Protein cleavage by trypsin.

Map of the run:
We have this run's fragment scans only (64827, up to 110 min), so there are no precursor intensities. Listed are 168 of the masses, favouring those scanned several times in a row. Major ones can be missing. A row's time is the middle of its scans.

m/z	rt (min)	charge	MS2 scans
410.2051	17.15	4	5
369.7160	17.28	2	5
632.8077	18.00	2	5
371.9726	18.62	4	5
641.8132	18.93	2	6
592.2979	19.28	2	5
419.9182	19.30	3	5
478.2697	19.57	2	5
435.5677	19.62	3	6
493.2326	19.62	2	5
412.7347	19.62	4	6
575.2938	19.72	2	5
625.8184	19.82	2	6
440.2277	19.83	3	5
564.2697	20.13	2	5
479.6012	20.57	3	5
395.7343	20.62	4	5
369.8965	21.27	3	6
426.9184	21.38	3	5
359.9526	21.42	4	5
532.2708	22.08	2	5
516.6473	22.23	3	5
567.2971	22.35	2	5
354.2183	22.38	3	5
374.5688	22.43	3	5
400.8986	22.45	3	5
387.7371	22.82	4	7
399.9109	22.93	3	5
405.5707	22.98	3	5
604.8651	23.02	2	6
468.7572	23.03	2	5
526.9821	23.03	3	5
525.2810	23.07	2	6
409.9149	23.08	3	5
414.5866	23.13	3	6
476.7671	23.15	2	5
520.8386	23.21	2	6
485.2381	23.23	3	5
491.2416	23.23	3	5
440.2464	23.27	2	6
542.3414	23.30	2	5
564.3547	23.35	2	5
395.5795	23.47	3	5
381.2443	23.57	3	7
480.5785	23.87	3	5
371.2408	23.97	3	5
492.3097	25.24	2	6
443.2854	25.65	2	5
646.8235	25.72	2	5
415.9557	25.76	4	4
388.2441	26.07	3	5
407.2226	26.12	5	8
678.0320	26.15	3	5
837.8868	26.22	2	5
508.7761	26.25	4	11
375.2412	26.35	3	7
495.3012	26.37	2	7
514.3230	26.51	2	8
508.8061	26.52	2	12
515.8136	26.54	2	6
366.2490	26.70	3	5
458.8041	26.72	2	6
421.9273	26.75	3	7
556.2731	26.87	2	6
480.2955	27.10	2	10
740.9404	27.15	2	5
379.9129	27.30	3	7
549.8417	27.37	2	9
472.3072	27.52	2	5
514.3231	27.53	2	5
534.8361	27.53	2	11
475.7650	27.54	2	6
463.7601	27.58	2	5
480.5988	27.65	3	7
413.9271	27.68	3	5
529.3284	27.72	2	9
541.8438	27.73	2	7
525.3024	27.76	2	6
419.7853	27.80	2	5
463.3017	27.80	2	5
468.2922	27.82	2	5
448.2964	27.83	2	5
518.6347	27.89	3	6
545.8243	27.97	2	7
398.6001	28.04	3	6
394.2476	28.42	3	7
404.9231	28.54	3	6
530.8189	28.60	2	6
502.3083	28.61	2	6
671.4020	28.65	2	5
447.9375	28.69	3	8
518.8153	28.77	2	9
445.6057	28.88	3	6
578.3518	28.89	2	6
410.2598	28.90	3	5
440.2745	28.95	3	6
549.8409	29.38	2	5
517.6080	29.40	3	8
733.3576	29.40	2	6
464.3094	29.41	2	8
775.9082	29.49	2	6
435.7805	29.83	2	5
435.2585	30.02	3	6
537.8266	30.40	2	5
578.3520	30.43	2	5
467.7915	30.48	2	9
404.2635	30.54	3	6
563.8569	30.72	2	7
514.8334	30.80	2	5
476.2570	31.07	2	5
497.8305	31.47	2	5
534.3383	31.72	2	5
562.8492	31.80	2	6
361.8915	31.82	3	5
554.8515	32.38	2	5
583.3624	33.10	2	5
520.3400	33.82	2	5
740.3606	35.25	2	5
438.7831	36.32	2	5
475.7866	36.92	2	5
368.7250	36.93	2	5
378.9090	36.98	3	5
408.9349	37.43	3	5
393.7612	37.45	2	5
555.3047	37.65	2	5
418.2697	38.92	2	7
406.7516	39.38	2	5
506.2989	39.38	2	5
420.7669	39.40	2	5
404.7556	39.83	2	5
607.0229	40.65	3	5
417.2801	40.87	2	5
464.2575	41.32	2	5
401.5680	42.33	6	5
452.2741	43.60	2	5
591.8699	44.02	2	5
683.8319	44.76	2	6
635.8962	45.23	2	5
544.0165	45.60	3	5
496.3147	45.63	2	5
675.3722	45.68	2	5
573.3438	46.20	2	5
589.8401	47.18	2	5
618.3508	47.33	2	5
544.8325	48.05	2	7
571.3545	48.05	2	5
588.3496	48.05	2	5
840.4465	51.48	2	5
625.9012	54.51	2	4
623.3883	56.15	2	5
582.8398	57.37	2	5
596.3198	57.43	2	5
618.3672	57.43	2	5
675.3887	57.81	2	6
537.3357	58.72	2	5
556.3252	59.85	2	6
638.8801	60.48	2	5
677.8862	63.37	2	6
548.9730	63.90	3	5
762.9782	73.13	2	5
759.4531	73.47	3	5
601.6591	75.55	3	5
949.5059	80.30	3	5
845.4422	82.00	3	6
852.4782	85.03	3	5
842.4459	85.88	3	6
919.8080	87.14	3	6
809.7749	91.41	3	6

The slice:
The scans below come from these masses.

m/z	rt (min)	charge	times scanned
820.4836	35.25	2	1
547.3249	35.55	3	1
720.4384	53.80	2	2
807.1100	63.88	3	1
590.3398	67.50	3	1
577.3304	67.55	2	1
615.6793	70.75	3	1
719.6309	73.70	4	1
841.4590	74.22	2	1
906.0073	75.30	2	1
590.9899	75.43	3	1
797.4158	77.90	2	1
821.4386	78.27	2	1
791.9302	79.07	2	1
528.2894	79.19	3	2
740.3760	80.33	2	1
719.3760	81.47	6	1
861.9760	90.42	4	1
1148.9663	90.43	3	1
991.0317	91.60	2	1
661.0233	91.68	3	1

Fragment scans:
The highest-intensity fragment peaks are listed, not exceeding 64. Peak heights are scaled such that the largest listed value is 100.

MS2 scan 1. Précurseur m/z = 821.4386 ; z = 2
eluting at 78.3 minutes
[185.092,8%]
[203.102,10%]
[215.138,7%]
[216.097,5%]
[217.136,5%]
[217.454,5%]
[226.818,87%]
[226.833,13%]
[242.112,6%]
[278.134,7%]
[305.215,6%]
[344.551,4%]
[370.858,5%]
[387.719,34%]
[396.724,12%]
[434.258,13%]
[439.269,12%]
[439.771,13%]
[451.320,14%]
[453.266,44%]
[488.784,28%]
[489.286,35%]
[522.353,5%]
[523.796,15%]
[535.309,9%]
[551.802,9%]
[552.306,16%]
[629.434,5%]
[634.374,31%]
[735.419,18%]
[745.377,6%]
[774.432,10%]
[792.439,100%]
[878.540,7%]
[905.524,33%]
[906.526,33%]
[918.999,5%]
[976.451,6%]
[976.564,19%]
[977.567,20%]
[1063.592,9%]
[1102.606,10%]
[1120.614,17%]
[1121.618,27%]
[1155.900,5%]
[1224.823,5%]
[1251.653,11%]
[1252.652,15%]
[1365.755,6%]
Likeliest peptide: (+304.21)-ETVTGIASGMLTTG (confidence 0.99)
Peak annotations: 216.097 internal ASG, 278.134 y3, 305.215 tag ion, 434.258 b1, 535.309 b2, 634.374 b3, 735.419 b4, 774.432 b5-H2O, 792.439 b5, 905.524 b6, 906.526 b6 isotope, 976.564 b7, 977.567 b7 isotope, 1063.592 b8, 1102.606 b9-H2O, 1120.614 b9, 1251.653 b10, 1252.652 b10 isotope

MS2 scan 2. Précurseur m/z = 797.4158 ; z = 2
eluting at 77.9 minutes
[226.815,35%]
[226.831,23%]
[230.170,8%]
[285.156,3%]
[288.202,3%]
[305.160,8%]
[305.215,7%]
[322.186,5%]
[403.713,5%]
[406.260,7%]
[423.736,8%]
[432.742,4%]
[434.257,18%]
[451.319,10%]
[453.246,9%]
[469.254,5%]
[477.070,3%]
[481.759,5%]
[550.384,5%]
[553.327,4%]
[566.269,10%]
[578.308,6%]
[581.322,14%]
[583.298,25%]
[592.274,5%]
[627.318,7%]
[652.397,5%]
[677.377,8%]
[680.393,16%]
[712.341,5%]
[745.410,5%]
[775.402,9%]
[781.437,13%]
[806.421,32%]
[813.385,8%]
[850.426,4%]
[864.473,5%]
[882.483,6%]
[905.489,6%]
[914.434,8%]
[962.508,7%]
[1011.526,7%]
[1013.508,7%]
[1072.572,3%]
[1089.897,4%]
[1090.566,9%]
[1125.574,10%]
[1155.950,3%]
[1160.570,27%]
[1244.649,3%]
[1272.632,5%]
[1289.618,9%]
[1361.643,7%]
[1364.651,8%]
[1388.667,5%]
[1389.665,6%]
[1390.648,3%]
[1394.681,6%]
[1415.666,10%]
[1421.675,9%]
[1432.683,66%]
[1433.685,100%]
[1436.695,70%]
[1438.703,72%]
Likeliest peptide: (+304.21)-EFVTTENFFR (confidence 0.99)
Peak annotations: 305.160 y2-NH3, 305.215 tag ion, 322.186 y2, 406.260 a1, 434.257 b1, 469.254 y3, 553.327 a2, 566.269 y4-NH3, 581.322 b2, 583.298 y4, 652.397 a3, 680.393 b3, 712.341 y5, 781.437 b4, 813.385 y6, 864.473 b5-H2O, 882.483 b5, 914.434 y7, 1011.526 b6, 1013.508 y8, 1125.574 b7, 1160.570 y9, 1244.649 a8, 1272.632 b8

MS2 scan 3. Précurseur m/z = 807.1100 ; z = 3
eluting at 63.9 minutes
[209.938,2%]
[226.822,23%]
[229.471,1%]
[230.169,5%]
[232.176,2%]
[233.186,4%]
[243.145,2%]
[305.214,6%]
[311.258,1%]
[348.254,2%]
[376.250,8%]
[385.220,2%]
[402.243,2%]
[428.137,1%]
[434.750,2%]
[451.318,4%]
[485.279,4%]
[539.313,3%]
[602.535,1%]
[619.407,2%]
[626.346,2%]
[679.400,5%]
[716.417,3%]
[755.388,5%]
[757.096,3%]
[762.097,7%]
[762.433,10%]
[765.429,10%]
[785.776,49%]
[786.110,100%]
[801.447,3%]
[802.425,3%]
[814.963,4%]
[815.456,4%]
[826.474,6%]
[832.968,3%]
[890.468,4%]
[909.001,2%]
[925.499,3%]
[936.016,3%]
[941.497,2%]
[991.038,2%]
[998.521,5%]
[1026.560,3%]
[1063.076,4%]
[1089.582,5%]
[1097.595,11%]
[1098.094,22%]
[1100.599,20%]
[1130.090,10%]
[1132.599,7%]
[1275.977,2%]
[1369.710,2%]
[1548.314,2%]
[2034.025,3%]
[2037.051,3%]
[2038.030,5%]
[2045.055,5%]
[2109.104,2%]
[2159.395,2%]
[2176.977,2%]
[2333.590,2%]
Likeliest peptide: (+304.21)-AYSEAVK(+304.21)GDVLEM(+15.99)NIR (confidence 0.90)
Peak annotations: 305.214 tag ion, 348.254 a1, 376.250 b1, 385.220 y3-NH3, 402.243 y3, 485.279 y4-CH4SO, 539.313 b2, 626.346 b3, 679.400 b7++, 755.388 b4, 765.429 b9++, 785.776 p-CH4SO+++, 786.110 p-CH4SO+++ isotope, 801.447 p-NH3+++, 814.963 b10++, 826.474 y7-CH4SO, 832.968 y12++, 890.468 y7, 925.499 b6, 936.016 b12++, 941.497 y8-CH4SO, 998.521 y9-CH4SO

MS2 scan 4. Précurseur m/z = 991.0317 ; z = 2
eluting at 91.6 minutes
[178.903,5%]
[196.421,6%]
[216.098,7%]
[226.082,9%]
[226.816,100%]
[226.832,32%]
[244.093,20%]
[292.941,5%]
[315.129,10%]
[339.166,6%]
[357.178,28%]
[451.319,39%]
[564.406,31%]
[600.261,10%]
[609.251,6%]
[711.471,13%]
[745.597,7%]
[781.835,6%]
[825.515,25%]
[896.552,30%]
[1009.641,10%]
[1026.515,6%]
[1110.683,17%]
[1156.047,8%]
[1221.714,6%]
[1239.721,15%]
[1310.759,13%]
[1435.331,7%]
Likeliest peptide: NELNEAAETLANFLK(+304.21) (confidence 0.99)
Peak annotations: 216.098 a2, 226.082 b2-H2O, 244.093 b2, 315.129 internal NEA, 339.166 b3-H2O, 357.178 b3, 451.319 y1, 564.406 y2, 600.261 b5, 711.471 y3, 825.515 y4, 896.552 y5, 1009.641 y6, 1110.683 y7, 1221.714 y8-H2O, 1239.721 y8, 1310.759 y9

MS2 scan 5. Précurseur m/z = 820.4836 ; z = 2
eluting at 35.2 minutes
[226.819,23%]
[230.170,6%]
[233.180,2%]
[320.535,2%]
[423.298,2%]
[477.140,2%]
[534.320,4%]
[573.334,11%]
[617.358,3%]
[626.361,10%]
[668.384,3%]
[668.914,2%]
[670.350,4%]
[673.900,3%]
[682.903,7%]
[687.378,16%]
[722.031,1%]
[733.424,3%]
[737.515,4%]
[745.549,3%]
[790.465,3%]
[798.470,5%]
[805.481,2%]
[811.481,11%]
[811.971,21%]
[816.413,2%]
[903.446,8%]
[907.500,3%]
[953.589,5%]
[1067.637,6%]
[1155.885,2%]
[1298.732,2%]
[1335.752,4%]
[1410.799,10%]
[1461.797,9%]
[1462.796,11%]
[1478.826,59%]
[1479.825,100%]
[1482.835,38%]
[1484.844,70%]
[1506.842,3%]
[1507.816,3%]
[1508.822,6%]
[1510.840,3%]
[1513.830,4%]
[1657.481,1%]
Likeliest peptide: (+304.21)-K(+304.21)SENPSITR (confidence 0.99)
Peak annotations: 534.320 b4++, 573.334 y5, 617.358 b6-H2O++, 626.361 b6++, 670.350 y6-NH3, 673.900 b7-H2O++, 682.903 b7++, 687.378 y6, 733.424 b8++, 737.515 b1, 811.481 p-H2O++, 811.971 p-NH3++, 816.413 y7, 903.446 y8, 953.589 b3, 1067.637 b4

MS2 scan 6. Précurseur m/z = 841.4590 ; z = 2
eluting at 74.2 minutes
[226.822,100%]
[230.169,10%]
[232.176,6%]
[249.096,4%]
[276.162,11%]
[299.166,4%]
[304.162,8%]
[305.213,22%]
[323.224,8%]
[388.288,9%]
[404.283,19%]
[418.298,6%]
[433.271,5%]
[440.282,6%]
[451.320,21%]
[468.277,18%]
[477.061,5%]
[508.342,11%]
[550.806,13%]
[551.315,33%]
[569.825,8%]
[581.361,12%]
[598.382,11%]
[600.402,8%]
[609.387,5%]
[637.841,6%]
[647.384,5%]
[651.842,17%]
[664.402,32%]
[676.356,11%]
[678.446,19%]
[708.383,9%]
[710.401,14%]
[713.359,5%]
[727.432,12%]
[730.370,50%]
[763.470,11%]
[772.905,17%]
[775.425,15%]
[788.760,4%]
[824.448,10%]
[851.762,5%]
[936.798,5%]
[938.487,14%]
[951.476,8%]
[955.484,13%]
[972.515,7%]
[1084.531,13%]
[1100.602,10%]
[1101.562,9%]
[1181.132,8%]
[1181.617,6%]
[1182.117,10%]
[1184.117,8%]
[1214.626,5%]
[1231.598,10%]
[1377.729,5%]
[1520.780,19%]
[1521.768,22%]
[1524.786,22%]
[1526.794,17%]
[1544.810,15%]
Likeliest peptide: (+304.21)-YLENMEFK(+304.21) (confidence 0.99)
Peak annotations: 305.213 tag ion, 440.282 a1, 451.320 y1, 468.277 b1, 581.361 b2, 598.382 y2, 710.401 b3, 727.432 y3, 824.448 b4, 955.484 b5, 972.515 y5, 1084.531 b6, 1101.562 y6, 1231.598 b7

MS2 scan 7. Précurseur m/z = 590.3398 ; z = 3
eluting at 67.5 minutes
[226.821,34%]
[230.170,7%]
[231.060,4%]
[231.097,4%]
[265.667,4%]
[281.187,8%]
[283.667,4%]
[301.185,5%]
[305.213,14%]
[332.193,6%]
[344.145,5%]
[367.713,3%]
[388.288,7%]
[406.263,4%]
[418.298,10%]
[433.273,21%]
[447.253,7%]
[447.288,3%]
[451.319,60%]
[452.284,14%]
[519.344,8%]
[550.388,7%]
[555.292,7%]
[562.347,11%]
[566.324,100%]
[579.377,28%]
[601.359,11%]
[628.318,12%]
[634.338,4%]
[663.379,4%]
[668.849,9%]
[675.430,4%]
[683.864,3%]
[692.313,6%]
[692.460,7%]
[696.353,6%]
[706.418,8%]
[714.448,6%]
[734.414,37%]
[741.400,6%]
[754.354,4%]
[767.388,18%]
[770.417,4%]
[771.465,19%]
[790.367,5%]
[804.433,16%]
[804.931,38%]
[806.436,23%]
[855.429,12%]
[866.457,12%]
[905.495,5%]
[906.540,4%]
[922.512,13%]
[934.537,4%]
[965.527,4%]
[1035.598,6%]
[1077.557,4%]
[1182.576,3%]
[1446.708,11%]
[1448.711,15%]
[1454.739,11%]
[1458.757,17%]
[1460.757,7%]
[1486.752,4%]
Likeliest peptide: (+304.21)-FNPAIN(+0.98)DLQK(+304.21) (confidence 0.95)
Peak annotations: 305.213 tag ion, 344.145 internal IN(+0.98)D, 451.319 y1, 452.284 b1, 562.347 y2-NH3, 566.324 b2, 579.377 y2, 663.379 b3, 675.430 y3-NH3, 692.460 y3, 706.418 a4, 734.414 b4, 905.495 y5-NH3, 922.512 y5, 1035.598 y6, 1077.557 b7

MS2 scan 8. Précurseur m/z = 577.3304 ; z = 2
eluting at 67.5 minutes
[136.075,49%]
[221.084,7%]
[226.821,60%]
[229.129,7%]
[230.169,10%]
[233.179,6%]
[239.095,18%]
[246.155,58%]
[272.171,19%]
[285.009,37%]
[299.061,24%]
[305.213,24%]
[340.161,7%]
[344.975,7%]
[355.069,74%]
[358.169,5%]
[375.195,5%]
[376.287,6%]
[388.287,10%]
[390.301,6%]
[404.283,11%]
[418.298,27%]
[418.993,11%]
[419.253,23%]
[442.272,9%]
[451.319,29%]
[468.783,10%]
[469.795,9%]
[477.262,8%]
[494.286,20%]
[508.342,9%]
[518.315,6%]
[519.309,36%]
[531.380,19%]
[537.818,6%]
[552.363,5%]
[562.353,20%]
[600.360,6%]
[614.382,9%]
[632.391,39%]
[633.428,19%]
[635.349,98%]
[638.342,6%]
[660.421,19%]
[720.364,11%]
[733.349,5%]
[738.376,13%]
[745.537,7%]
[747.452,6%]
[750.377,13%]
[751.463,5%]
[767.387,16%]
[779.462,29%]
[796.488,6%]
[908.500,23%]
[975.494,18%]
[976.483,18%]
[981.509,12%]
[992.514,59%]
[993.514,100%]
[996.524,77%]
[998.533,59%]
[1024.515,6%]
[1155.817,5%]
Likeliest peptide: (+304.21)-VDLFEAR (confidence 0.98)
Peak annotations: 229.129 y2-NH3, 246.155 y2, 305.213 tag ion, 358.169 y3-NH3, 375.195 y3, 376.287 a1, 404.283 b1, 519.309 b2, 614.382 b3-H2O, 632.391 b3, 635.349 y5, 733.349 y6-NH3, 750.377 y6, 751.463 a4, 779.462 b4, 908.500 b5

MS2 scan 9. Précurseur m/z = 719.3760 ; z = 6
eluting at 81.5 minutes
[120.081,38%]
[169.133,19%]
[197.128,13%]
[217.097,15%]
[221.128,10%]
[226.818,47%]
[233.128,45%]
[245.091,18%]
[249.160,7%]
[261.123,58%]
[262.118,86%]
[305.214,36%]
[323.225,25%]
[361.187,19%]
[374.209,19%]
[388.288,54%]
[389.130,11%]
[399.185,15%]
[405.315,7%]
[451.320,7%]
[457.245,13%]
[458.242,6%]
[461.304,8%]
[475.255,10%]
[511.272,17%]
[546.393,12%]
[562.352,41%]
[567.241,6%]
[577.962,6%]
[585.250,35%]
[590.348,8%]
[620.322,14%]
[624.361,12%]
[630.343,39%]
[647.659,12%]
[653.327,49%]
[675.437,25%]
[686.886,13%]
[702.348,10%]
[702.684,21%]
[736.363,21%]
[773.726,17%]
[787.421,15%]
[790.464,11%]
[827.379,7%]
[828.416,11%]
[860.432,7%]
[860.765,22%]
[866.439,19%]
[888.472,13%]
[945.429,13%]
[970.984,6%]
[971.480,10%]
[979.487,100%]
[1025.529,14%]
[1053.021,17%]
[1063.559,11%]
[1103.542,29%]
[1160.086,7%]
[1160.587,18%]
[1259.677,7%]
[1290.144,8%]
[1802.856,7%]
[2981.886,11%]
Likeliest peptide: (+304.21)-FNVPVSDADIEK(+304.21)LPYITFPEGSEEHTYLHAQR (confidence 0.90)
Peak annotations: 120.081 imm F, 305.214 tag ion, 374.209 y3, 511.272 y4, 624.361 y5, 787.421 y6, 827.379 y14++, 888.472 y7, 1025.529 y8, 1063.559 b7

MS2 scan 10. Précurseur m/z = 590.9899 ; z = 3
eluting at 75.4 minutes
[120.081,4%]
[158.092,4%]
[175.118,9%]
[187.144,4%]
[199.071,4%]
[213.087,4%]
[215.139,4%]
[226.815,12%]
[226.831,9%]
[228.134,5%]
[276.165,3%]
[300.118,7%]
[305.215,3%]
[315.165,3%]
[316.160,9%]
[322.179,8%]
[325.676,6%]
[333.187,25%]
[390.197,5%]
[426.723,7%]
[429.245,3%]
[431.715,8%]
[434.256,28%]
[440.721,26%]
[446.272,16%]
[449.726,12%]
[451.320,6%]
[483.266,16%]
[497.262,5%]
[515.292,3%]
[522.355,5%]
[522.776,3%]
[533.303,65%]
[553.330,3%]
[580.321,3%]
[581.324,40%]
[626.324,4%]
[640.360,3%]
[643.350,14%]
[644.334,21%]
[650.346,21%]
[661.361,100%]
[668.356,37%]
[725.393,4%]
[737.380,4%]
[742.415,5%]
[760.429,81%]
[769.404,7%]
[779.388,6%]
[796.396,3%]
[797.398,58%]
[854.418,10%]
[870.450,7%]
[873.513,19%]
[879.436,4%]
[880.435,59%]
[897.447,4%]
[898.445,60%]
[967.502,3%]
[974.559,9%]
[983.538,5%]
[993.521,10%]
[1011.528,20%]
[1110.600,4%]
Likeliest peptide: (+304.21)-EFSETLVQSLGTR (confidence 0.99)
Peak annotations: 120.081 imm F, 158.092 y1-NH3, 175.118 y1, 187.144 internal TL-CO, 215.139 internal TL, 228.134 internal VQ, 276.165 y2, 305.215 tag ion, 315.165 internal VQS, 316.160 y3-NH3, 322.179 y6-H2O++, 333.187 y3, 429.245 y4-NH3, 434.256 b1, 446.272 y4, 515.292 y5-H2O, 533.303 y5, 553.330 a2, 581.324 b2, 640.360 a3, 643.350 y6-H2O, 644.334 y6-NH3, 650.346 b3-H2O, 661.361 y6, 668.356 b3, 742.415 y7-H2O, 760.429 y7, 769.404 a4, 779.388 b4-H2O, 797.398 b4, 870.450 a5, 873.513 y8, 880.435 b5-H2O, 898.445 b5, 974.559 y9, 983.538 a6, 993.521 b6-H2O, 1011.528 b6, 1110.600 b7

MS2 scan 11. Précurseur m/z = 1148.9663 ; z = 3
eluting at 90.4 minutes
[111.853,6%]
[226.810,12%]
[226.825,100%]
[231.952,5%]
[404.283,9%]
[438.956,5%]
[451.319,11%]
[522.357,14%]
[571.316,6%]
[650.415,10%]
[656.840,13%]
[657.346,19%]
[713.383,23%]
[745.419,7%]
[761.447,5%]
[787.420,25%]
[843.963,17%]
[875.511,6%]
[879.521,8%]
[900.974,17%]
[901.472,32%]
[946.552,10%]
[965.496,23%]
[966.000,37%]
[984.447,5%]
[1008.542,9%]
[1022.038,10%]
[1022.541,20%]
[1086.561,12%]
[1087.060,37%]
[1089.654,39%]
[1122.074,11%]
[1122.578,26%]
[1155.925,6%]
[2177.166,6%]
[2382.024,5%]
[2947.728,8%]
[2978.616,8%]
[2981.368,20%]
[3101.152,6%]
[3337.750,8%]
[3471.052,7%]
Likeliest peptide: (+304.21)-VGLTEAAHGGDLFLDEIEALPLTQQAK(+304.21) (confidence 0.99)
Peak annotations: 404.283 b1, 451.319 y1, 522.357 y2, 650.415 y3, 656.840 b11++, 657.346 b11++ isotope, 713.383 b12++, 761.447 y4-NH3, 875.511 b6, 879.521 y5, 900.974 b15++, 901.472 b15++ isotope, 946.552 b7, 965.496 b16++, 966.000 b16++ isotope, 1022.038 b17++, 1022.541 b17++ isotope, 1086.561 b18++, 1089.654 y7, 1122.074 b19++, 1122.578 b19++ isotope

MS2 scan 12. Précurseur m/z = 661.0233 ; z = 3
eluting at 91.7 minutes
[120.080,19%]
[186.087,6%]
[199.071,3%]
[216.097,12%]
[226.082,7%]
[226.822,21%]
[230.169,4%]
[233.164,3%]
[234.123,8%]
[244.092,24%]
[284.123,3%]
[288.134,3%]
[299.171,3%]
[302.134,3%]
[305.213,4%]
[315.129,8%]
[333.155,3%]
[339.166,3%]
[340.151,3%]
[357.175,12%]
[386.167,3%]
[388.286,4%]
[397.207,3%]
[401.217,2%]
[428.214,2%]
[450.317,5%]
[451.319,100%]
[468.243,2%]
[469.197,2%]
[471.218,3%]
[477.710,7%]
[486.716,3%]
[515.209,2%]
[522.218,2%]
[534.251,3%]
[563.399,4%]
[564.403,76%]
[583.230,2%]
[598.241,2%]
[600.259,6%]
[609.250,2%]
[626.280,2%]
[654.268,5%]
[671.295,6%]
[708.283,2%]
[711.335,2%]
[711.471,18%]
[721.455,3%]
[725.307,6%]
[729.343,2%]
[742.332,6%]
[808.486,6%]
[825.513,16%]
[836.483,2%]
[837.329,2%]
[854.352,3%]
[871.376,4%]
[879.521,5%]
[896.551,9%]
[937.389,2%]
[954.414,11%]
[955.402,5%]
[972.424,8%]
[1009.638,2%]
The same neutral mass as scan 4, in a different charge state and at about the same time. Recurring here: that scan's b3, b5, y1, y2, y3, y4, y5 and y6.
Likeliest peptide: NELNEAAETLANFLK(+304.21) (confidence 0.99)
Peak annotations: 120.080 imm F, 186.087 internal AN, 216.097 a2, 226.082 b2-H2O, 244.092 b2, 284.123 internal AET-H2O, 299.171 internal LAN, 302.134 internal AET, 305.213 tag ion, 315.129 internal NEA, 333.155 internal ANF, 339.166 b3-H2O, 340.151 b3-NH3, 357.175 b3, 386.167 internal NEAA, 428.214 internal LNEA, 451.319 y1, 471.218 b4, 564.403 y2, 583.230 b5-NH3, 600.259 b5, 654.268 b6-NH3, 671.295 b6, 711.471 y3, 725.307 b7-NH3, 742.332 b7, 808.486 y4-NH3, 825.513 y4, 854.352 b8-NH3, 871.376 b8, 879.521 y5-NH3, 896.551 y5, 954.414 b9-H2O, 955.402 b9-NH3, 972.424 b9, 1009.638 y6

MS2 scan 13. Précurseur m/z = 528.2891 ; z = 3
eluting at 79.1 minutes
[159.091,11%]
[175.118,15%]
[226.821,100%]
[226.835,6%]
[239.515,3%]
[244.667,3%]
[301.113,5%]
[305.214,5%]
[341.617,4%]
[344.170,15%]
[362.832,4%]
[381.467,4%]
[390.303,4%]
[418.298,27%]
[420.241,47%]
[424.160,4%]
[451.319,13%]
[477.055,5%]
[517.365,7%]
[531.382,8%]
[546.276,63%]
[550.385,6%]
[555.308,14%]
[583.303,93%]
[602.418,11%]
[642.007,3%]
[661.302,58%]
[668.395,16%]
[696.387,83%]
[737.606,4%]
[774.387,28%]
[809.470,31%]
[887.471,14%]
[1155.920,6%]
Likeliest peptide: (+304.21)-DYLLIDGQWR (confidence 0.99)
Peak annotations: 159.091 imm W, 175.118 y1, 301.113 internal DGQ, 305.214 tag ion, 344.170 y2-NH3, 420.241 b1, 546.276 y4, 555.308 a2, 583.303 b2, 661.302 y5, 668.395 a3, 696.387 b3, 774.387 y6, 809.470 b4, 887.471 y7

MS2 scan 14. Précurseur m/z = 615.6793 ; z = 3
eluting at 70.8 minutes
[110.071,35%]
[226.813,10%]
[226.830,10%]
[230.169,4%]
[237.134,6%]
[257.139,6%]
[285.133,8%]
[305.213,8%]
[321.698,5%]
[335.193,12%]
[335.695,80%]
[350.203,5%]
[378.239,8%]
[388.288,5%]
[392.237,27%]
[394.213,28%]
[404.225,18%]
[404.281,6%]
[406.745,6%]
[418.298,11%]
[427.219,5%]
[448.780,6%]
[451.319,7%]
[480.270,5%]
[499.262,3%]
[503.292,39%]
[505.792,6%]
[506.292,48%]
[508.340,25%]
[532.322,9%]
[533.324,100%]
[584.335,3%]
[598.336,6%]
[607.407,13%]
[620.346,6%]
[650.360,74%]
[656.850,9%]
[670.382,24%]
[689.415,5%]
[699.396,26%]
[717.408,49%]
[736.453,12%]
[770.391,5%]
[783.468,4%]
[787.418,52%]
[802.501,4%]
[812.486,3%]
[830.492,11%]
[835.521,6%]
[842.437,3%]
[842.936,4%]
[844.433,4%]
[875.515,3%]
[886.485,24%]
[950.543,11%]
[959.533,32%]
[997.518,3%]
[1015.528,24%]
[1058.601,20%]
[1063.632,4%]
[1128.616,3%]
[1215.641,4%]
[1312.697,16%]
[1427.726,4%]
Likeliest peptide: (+304.21)-LDPSIEVHFVGTAR (confidence 0.99)
Peak annotations: 110.071 imm H, 237.134 internal VH, 257.139 internal HF-CO, 285.133 internal HF, 305.213 tag ion, 394.213 y7++, 404.225 y4, 418.298 b1, 427.219 internal PSIE, 499.262 y9-H2O++, 503.292 y5, 533.324 b2, 598.336 b8++, 650.360 y6, 656.850 y12++, 689.415 a4, 699.396 b4-H2O, 717.408 b4, 770.391 y7-NH3, 787.418 y7, 802.501 a5, 812.486 b5-H2O, 830.492 b5, 886.485 y8, 959.533 b6, 997.518 y9-H2O, 1015.528 y9, 1058.601 b7, 1128.616 y10, 1215.641 y11, 1312.697 y12, 1427.726 y13

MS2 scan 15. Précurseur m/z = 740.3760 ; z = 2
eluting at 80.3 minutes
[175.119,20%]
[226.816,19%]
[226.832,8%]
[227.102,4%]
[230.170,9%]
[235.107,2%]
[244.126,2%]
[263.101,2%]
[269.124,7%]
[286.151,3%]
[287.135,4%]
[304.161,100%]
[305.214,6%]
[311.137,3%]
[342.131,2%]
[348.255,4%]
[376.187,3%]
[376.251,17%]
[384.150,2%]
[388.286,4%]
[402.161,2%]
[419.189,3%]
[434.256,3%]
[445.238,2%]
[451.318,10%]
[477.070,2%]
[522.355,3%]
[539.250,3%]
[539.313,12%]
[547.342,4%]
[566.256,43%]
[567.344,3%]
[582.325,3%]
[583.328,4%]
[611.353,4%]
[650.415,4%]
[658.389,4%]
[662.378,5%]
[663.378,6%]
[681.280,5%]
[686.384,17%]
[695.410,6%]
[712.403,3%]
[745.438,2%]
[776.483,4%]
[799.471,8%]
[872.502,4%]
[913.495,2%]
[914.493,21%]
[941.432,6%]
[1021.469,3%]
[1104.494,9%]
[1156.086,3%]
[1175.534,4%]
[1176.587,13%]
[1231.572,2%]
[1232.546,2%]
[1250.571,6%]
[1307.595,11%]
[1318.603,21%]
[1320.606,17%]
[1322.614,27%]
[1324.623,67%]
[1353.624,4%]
Likeliest peptide: (+304.21)-AYFLDFDER (confidence 0.99)
Peak annotations: 175.119 y1, 235.107 internal DF-CO, 263.101 internal DF, 286.151 y2-H2O, 287.135 y2-NH3, 304.161 y2, 305.214 tag ion, 311.137 internal YF, 348.255 a1, 376.187 internal FLD, 376.251 b1, 402.161 y3-NH3, 419.189 y3, 539.250 internal YFLD, 539.313 b2, 566.256 y4, 658.389 a3, 681.280 y5, 686.384 b3, 799.471 b4, 914.493 b5, 941.432 y7, 1104.494 y8, 1176.587 b7

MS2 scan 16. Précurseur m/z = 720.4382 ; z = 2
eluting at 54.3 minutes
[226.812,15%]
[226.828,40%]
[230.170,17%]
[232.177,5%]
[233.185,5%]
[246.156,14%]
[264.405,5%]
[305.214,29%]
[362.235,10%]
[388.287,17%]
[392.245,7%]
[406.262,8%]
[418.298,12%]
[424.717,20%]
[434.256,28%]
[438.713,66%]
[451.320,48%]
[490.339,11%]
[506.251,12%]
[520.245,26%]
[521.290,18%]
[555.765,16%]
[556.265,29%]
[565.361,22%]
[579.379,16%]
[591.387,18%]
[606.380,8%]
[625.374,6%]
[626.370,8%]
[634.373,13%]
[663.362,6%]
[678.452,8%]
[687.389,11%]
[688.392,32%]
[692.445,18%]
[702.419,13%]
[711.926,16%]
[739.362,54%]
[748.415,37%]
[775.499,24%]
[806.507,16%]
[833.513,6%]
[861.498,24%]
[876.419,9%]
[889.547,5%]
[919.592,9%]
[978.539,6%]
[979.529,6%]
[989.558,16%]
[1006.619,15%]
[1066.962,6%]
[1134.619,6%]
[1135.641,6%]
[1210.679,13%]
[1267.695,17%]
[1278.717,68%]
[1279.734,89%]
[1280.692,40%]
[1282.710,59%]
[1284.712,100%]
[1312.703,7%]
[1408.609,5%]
Likeliest peptide: (+304.21)-ESLNIQK(+304.21) (confidence 0.99)
Peak annotations: 305.214 tag ion, 406.262 a1, 434.256 b1, 451.320 y1, 521.290 b2, 579.379 y2, 606.380 a3, 634.373 b3, 711.926 p-NH3++, 748.415 b4, 806.507 y4, 861.498 b5, 919.592 y5, 989.558 b6, 1006.619 y6
Probable second peptide in the scan: (+304.21)-STMDHYAASNPLNK(+304.21) (3+, m/z 719.71): 565.361 y2, 678.452 y3, 739.362 b4, 775.499 y4, 876.419 b5, 889.547 y5

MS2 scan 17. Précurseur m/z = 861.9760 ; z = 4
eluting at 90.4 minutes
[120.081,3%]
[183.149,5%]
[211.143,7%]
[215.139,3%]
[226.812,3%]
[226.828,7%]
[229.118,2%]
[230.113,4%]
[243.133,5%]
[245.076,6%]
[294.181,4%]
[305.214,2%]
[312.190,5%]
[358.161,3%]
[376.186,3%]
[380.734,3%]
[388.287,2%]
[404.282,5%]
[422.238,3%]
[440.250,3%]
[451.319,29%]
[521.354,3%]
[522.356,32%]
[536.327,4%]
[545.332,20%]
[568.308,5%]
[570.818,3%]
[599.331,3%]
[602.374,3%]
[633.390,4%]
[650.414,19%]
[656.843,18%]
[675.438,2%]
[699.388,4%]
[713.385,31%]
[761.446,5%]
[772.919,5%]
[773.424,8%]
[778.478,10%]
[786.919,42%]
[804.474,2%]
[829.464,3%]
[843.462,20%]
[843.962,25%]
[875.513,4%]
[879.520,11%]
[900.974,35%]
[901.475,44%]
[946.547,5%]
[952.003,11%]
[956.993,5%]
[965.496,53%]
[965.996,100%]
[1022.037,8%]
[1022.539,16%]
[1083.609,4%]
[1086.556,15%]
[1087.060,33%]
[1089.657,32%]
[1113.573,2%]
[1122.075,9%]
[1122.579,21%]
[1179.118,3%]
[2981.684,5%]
Same neutral mass as scan 11, in a different charge state and at about the same time. Recurring here: that scan's b17++, b18++, b19++, y1, y2, y3, y5 and y7.
Likeliest peptide: (+304.21)-VGLTEAAHGGDLFLDEIEALPLTQQAK(+304.21) (confidence 0.99)
Peak annotations: 120.081 imm F, 183.149 internal LP-CO, 211.143 internal LP, 215.139 internal LT, 229.118 internal DL, 230.113 internal TQ, 243.133 internal EI, 245.076 internal DE, 294.181 internal PLT-H2O, 305.214 tag ion, 312.190 internal PLT, 358.161 internal LDE, 376.186 internal DLF, 404.282 b1, 440.250 internal PLTQ, 451.319 y1, 522.356 y2, 536.327 y7-H2O++, 545.332 y7++, 568.308 internal PLTQQ, 570.818 b9++, 599.331 b10++, 633.390 y3-NH3, 650.414 y3, 656.843 b11++, 675.438 b4, 713.385 b12++, 761.446 y4-NH3, 778.478 y4, 786.919 b13++, 804.474 b5, 843.462 b14++, 843.962 b14++ isotope, 875.513 b6, 879.520 y5, 900.974 b15++, 901.475 b15++ isotope, 946.547 b7, 965.496 b16++, 965.996 b16++ isotope, 1022.037 b17++, 1022.539 b17++ isotope, 1083.609 b8, 1086.556 b18++, 1087.060 b18++ isotope, 1089.657 y7, 1122.075 b19++, 1122.579 b19++ isotope

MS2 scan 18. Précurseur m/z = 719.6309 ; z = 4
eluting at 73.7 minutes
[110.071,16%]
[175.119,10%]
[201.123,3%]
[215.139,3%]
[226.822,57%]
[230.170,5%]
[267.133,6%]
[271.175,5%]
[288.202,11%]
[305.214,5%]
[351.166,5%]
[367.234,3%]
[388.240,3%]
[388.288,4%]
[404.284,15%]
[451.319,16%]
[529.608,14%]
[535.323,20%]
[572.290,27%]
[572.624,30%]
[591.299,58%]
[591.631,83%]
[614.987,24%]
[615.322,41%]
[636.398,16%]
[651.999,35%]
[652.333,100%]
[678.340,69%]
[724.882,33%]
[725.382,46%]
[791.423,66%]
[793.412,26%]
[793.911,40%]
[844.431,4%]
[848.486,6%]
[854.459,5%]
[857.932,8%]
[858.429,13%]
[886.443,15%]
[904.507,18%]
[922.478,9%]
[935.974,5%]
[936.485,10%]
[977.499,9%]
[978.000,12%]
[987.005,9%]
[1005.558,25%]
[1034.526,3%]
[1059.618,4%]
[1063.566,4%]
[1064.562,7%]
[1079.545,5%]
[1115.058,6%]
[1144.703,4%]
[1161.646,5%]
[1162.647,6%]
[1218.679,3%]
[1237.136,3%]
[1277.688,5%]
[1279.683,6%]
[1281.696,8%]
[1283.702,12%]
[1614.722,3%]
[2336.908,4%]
Likeliest peptide: (+304.21)-VMLAEAM(+15.99)RPEHEGVTILSSSELR (confidence 0.85) / (+304.21)-VMLAESMRPEHEGVTILSSSELR (confidence 0.05)
Another sequence also explains some of the peaks.
Peak annotations for the leading candidate: 110.071 imm H, 175.119 y1, 201.123 internal VT, 215.139 internal TI, 271.175 y2-NH3, 288.202 y2, 305.214 tag ion, 404.284 b1, 535.323 b2, 572.290 b12+++, 572.624 b12+++ isotope, 678.340 y6, 724.882 b10++, 725.382 b10++ isotope, 791.423 y7, 793.412 b11++, 793.911 b11++ isotope, 848.486 b5, 857.932 b12++, 858.429 b12++ isotope, 886.443 b13++, 904.507 y8, 935.974 b14++, 977.499 b15-H2O++, 978.000 b15-H2O++ isotope, 1005.558 y9, 1034.526 b16-NH3++, 1161.646 y11, 1162.647 y11 isotope

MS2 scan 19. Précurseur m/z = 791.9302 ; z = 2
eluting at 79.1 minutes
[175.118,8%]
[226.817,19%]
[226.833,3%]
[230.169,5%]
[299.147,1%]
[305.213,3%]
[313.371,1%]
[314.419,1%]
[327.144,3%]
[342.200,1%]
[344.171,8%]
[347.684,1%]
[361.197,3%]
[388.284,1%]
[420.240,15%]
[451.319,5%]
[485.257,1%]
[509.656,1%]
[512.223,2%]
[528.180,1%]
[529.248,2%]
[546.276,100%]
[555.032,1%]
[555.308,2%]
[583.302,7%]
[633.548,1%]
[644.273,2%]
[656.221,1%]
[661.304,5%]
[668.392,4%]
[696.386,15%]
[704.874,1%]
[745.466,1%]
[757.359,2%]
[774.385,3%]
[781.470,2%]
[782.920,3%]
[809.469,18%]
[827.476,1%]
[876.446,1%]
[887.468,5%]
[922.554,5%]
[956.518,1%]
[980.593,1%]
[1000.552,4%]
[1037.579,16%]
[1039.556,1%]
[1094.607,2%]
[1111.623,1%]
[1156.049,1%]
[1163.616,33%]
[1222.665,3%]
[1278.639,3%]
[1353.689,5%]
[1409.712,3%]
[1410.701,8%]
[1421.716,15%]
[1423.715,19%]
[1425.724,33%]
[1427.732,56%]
The same neutral mass as scan 13, at another charge and at about the same time. The peaks in common include scan 13's b2, b3, b4, y1, y4, y5, y6 and y7.
Likeliest peptide: (+304.21)-DYLLIDGQWR (confidence 0.99)
Peak annotations: 175.118 y1, 305.213 tag ion, 342.200 internal LID, 344.171 y2-NH3, 361.197 y2, 420.240 b1, 529.248 y4-NH3, 546.276 y4, 555.308 a2, 583.302 b2, 644.273 y5-NH3, 661.304 y5, 668.392 a3, 696.386 b3, 757.359 y6-NH3, 774.385 y6, 781.470 a4, 782.920 p-H2O++, 809.469 b4, 887.468 y7, 922.554 b5, 1000.552 y8, 1037.579 b6, 1094.607 b7, 1163.616 y9, 1222.665 b8

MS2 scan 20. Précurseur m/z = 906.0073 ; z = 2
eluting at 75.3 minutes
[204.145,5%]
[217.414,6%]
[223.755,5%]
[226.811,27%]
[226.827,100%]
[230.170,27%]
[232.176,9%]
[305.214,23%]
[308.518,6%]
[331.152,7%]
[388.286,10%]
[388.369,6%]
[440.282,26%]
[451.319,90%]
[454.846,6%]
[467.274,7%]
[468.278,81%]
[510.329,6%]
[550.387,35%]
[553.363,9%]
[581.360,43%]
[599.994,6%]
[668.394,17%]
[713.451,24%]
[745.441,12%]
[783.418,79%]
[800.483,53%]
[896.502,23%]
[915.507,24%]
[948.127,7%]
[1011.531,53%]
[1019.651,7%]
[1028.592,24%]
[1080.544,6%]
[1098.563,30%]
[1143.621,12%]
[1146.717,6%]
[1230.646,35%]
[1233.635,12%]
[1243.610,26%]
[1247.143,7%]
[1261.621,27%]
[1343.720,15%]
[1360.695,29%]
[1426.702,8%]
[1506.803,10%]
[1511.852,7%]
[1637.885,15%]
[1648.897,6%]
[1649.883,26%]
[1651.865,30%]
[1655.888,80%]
Likeliest peptide: (+304.21)-YISDIDSYVK(+304.21) (confidence 0.99)
Peak annotations: 305.214 tag ion, 440.282 a1, 451.319 y1, 468.278 b1, 550.387 y2, 553.363 a2, 581.360 b2, 668.394 b3, 713.451 y3, 783.418 b4, 800.483 y4, 896.502 b5, 915.507 y5, 1011.531 b6, 1028.592 y6, 1080.544 b7-H2O, 1098.563 b7, 1143.621 y7, 1230.646 y8, 1233.635 a8, 1243.610 b8-H2O, 1261.621 b8, 1360.695 b9

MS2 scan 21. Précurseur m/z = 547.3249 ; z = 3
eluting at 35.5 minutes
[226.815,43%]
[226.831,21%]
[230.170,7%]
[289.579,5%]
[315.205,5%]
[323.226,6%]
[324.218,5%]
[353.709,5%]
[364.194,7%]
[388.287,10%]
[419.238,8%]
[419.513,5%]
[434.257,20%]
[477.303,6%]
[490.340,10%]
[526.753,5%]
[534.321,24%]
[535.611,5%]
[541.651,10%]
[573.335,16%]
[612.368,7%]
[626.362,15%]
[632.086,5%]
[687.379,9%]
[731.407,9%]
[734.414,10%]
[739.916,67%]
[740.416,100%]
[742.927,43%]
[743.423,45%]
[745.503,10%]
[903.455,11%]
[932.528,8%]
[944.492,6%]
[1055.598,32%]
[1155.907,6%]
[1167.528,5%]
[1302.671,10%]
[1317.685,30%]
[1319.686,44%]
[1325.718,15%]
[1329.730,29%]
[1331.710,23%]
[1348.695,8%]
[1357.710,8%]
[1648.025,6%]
The same neutral mass as scan 5, in a different charge state and at about the same time. The peaks in common include that scan's b4++, b6++, y5, y6 and y8.
Likeliest peptide: (+304.21)-K(+304.21)SENPSITR (confidence 0.90)
Peak annotations: 477.303 b3++, 534.321 b4++, 541.651 p-NH3+++, 573.335 y5, 626.362 b6++, 687.379 y6, 903.455 y8

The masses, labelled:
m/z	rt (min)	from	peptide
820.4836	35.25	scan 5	(+304.21)-K(+304.21)SENPSITR
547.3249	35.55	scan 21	(+304.21)-K(+304.21)SENPSITR
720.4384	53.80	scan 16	(+304.21)-ESLNIQK(+304.21)
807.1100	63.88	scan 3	(+304.21)-AYSEAVK(+304.21)GDVLEM(+15.99)NIR
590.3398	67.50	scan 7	(+304.21)-FNPAIN(+0.98)DLQK(+304.21)
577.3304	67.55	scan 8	(+304.21)-VDLFEAR
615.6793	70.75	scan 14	(+304.21)-LDPSIEVHFVGTAR
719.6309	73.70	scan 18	(+304.21)-VMLAEAM(+15.99)RPEHEGVTILSSSELR
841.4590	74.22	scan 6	(+304.21)-YLENMEFK(+304.21)
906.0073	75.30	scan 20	(+304.21)-YISDIDSYVK(+304.21)
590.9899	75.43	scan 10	(+304.21)-EFSETLVQSLGTR
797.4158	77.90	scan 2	(+304.21)-EFVTTENFFR
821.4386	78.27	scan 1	(+304.21)-ETVTGIASGMLTTG
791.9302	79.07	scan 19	(+304.21)-DYLLIDGQWR
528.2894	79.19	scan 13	(+304.21)-DYLLIDGQWR
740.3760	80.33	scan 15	(+304.21)-AYFLDFDER
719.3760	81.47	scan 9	(+304.21)-FNVPVSDADIEK(+304.21)LPYITFPEGSEEHTYLHAQR
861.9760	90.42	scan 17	(+304.21)-VGLTEAAHGGDLFLDEIEALPLTQQAK(+304.21)
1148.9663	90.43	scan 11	(+304.21)-VGLTEAAHGGDLFLDEIEALPLTQQAK(+304.21)
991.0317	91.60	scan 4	NELNEAAETLANFLK(+304.21)
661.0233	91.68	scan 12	NELNEAAETLANFLK(+304.21)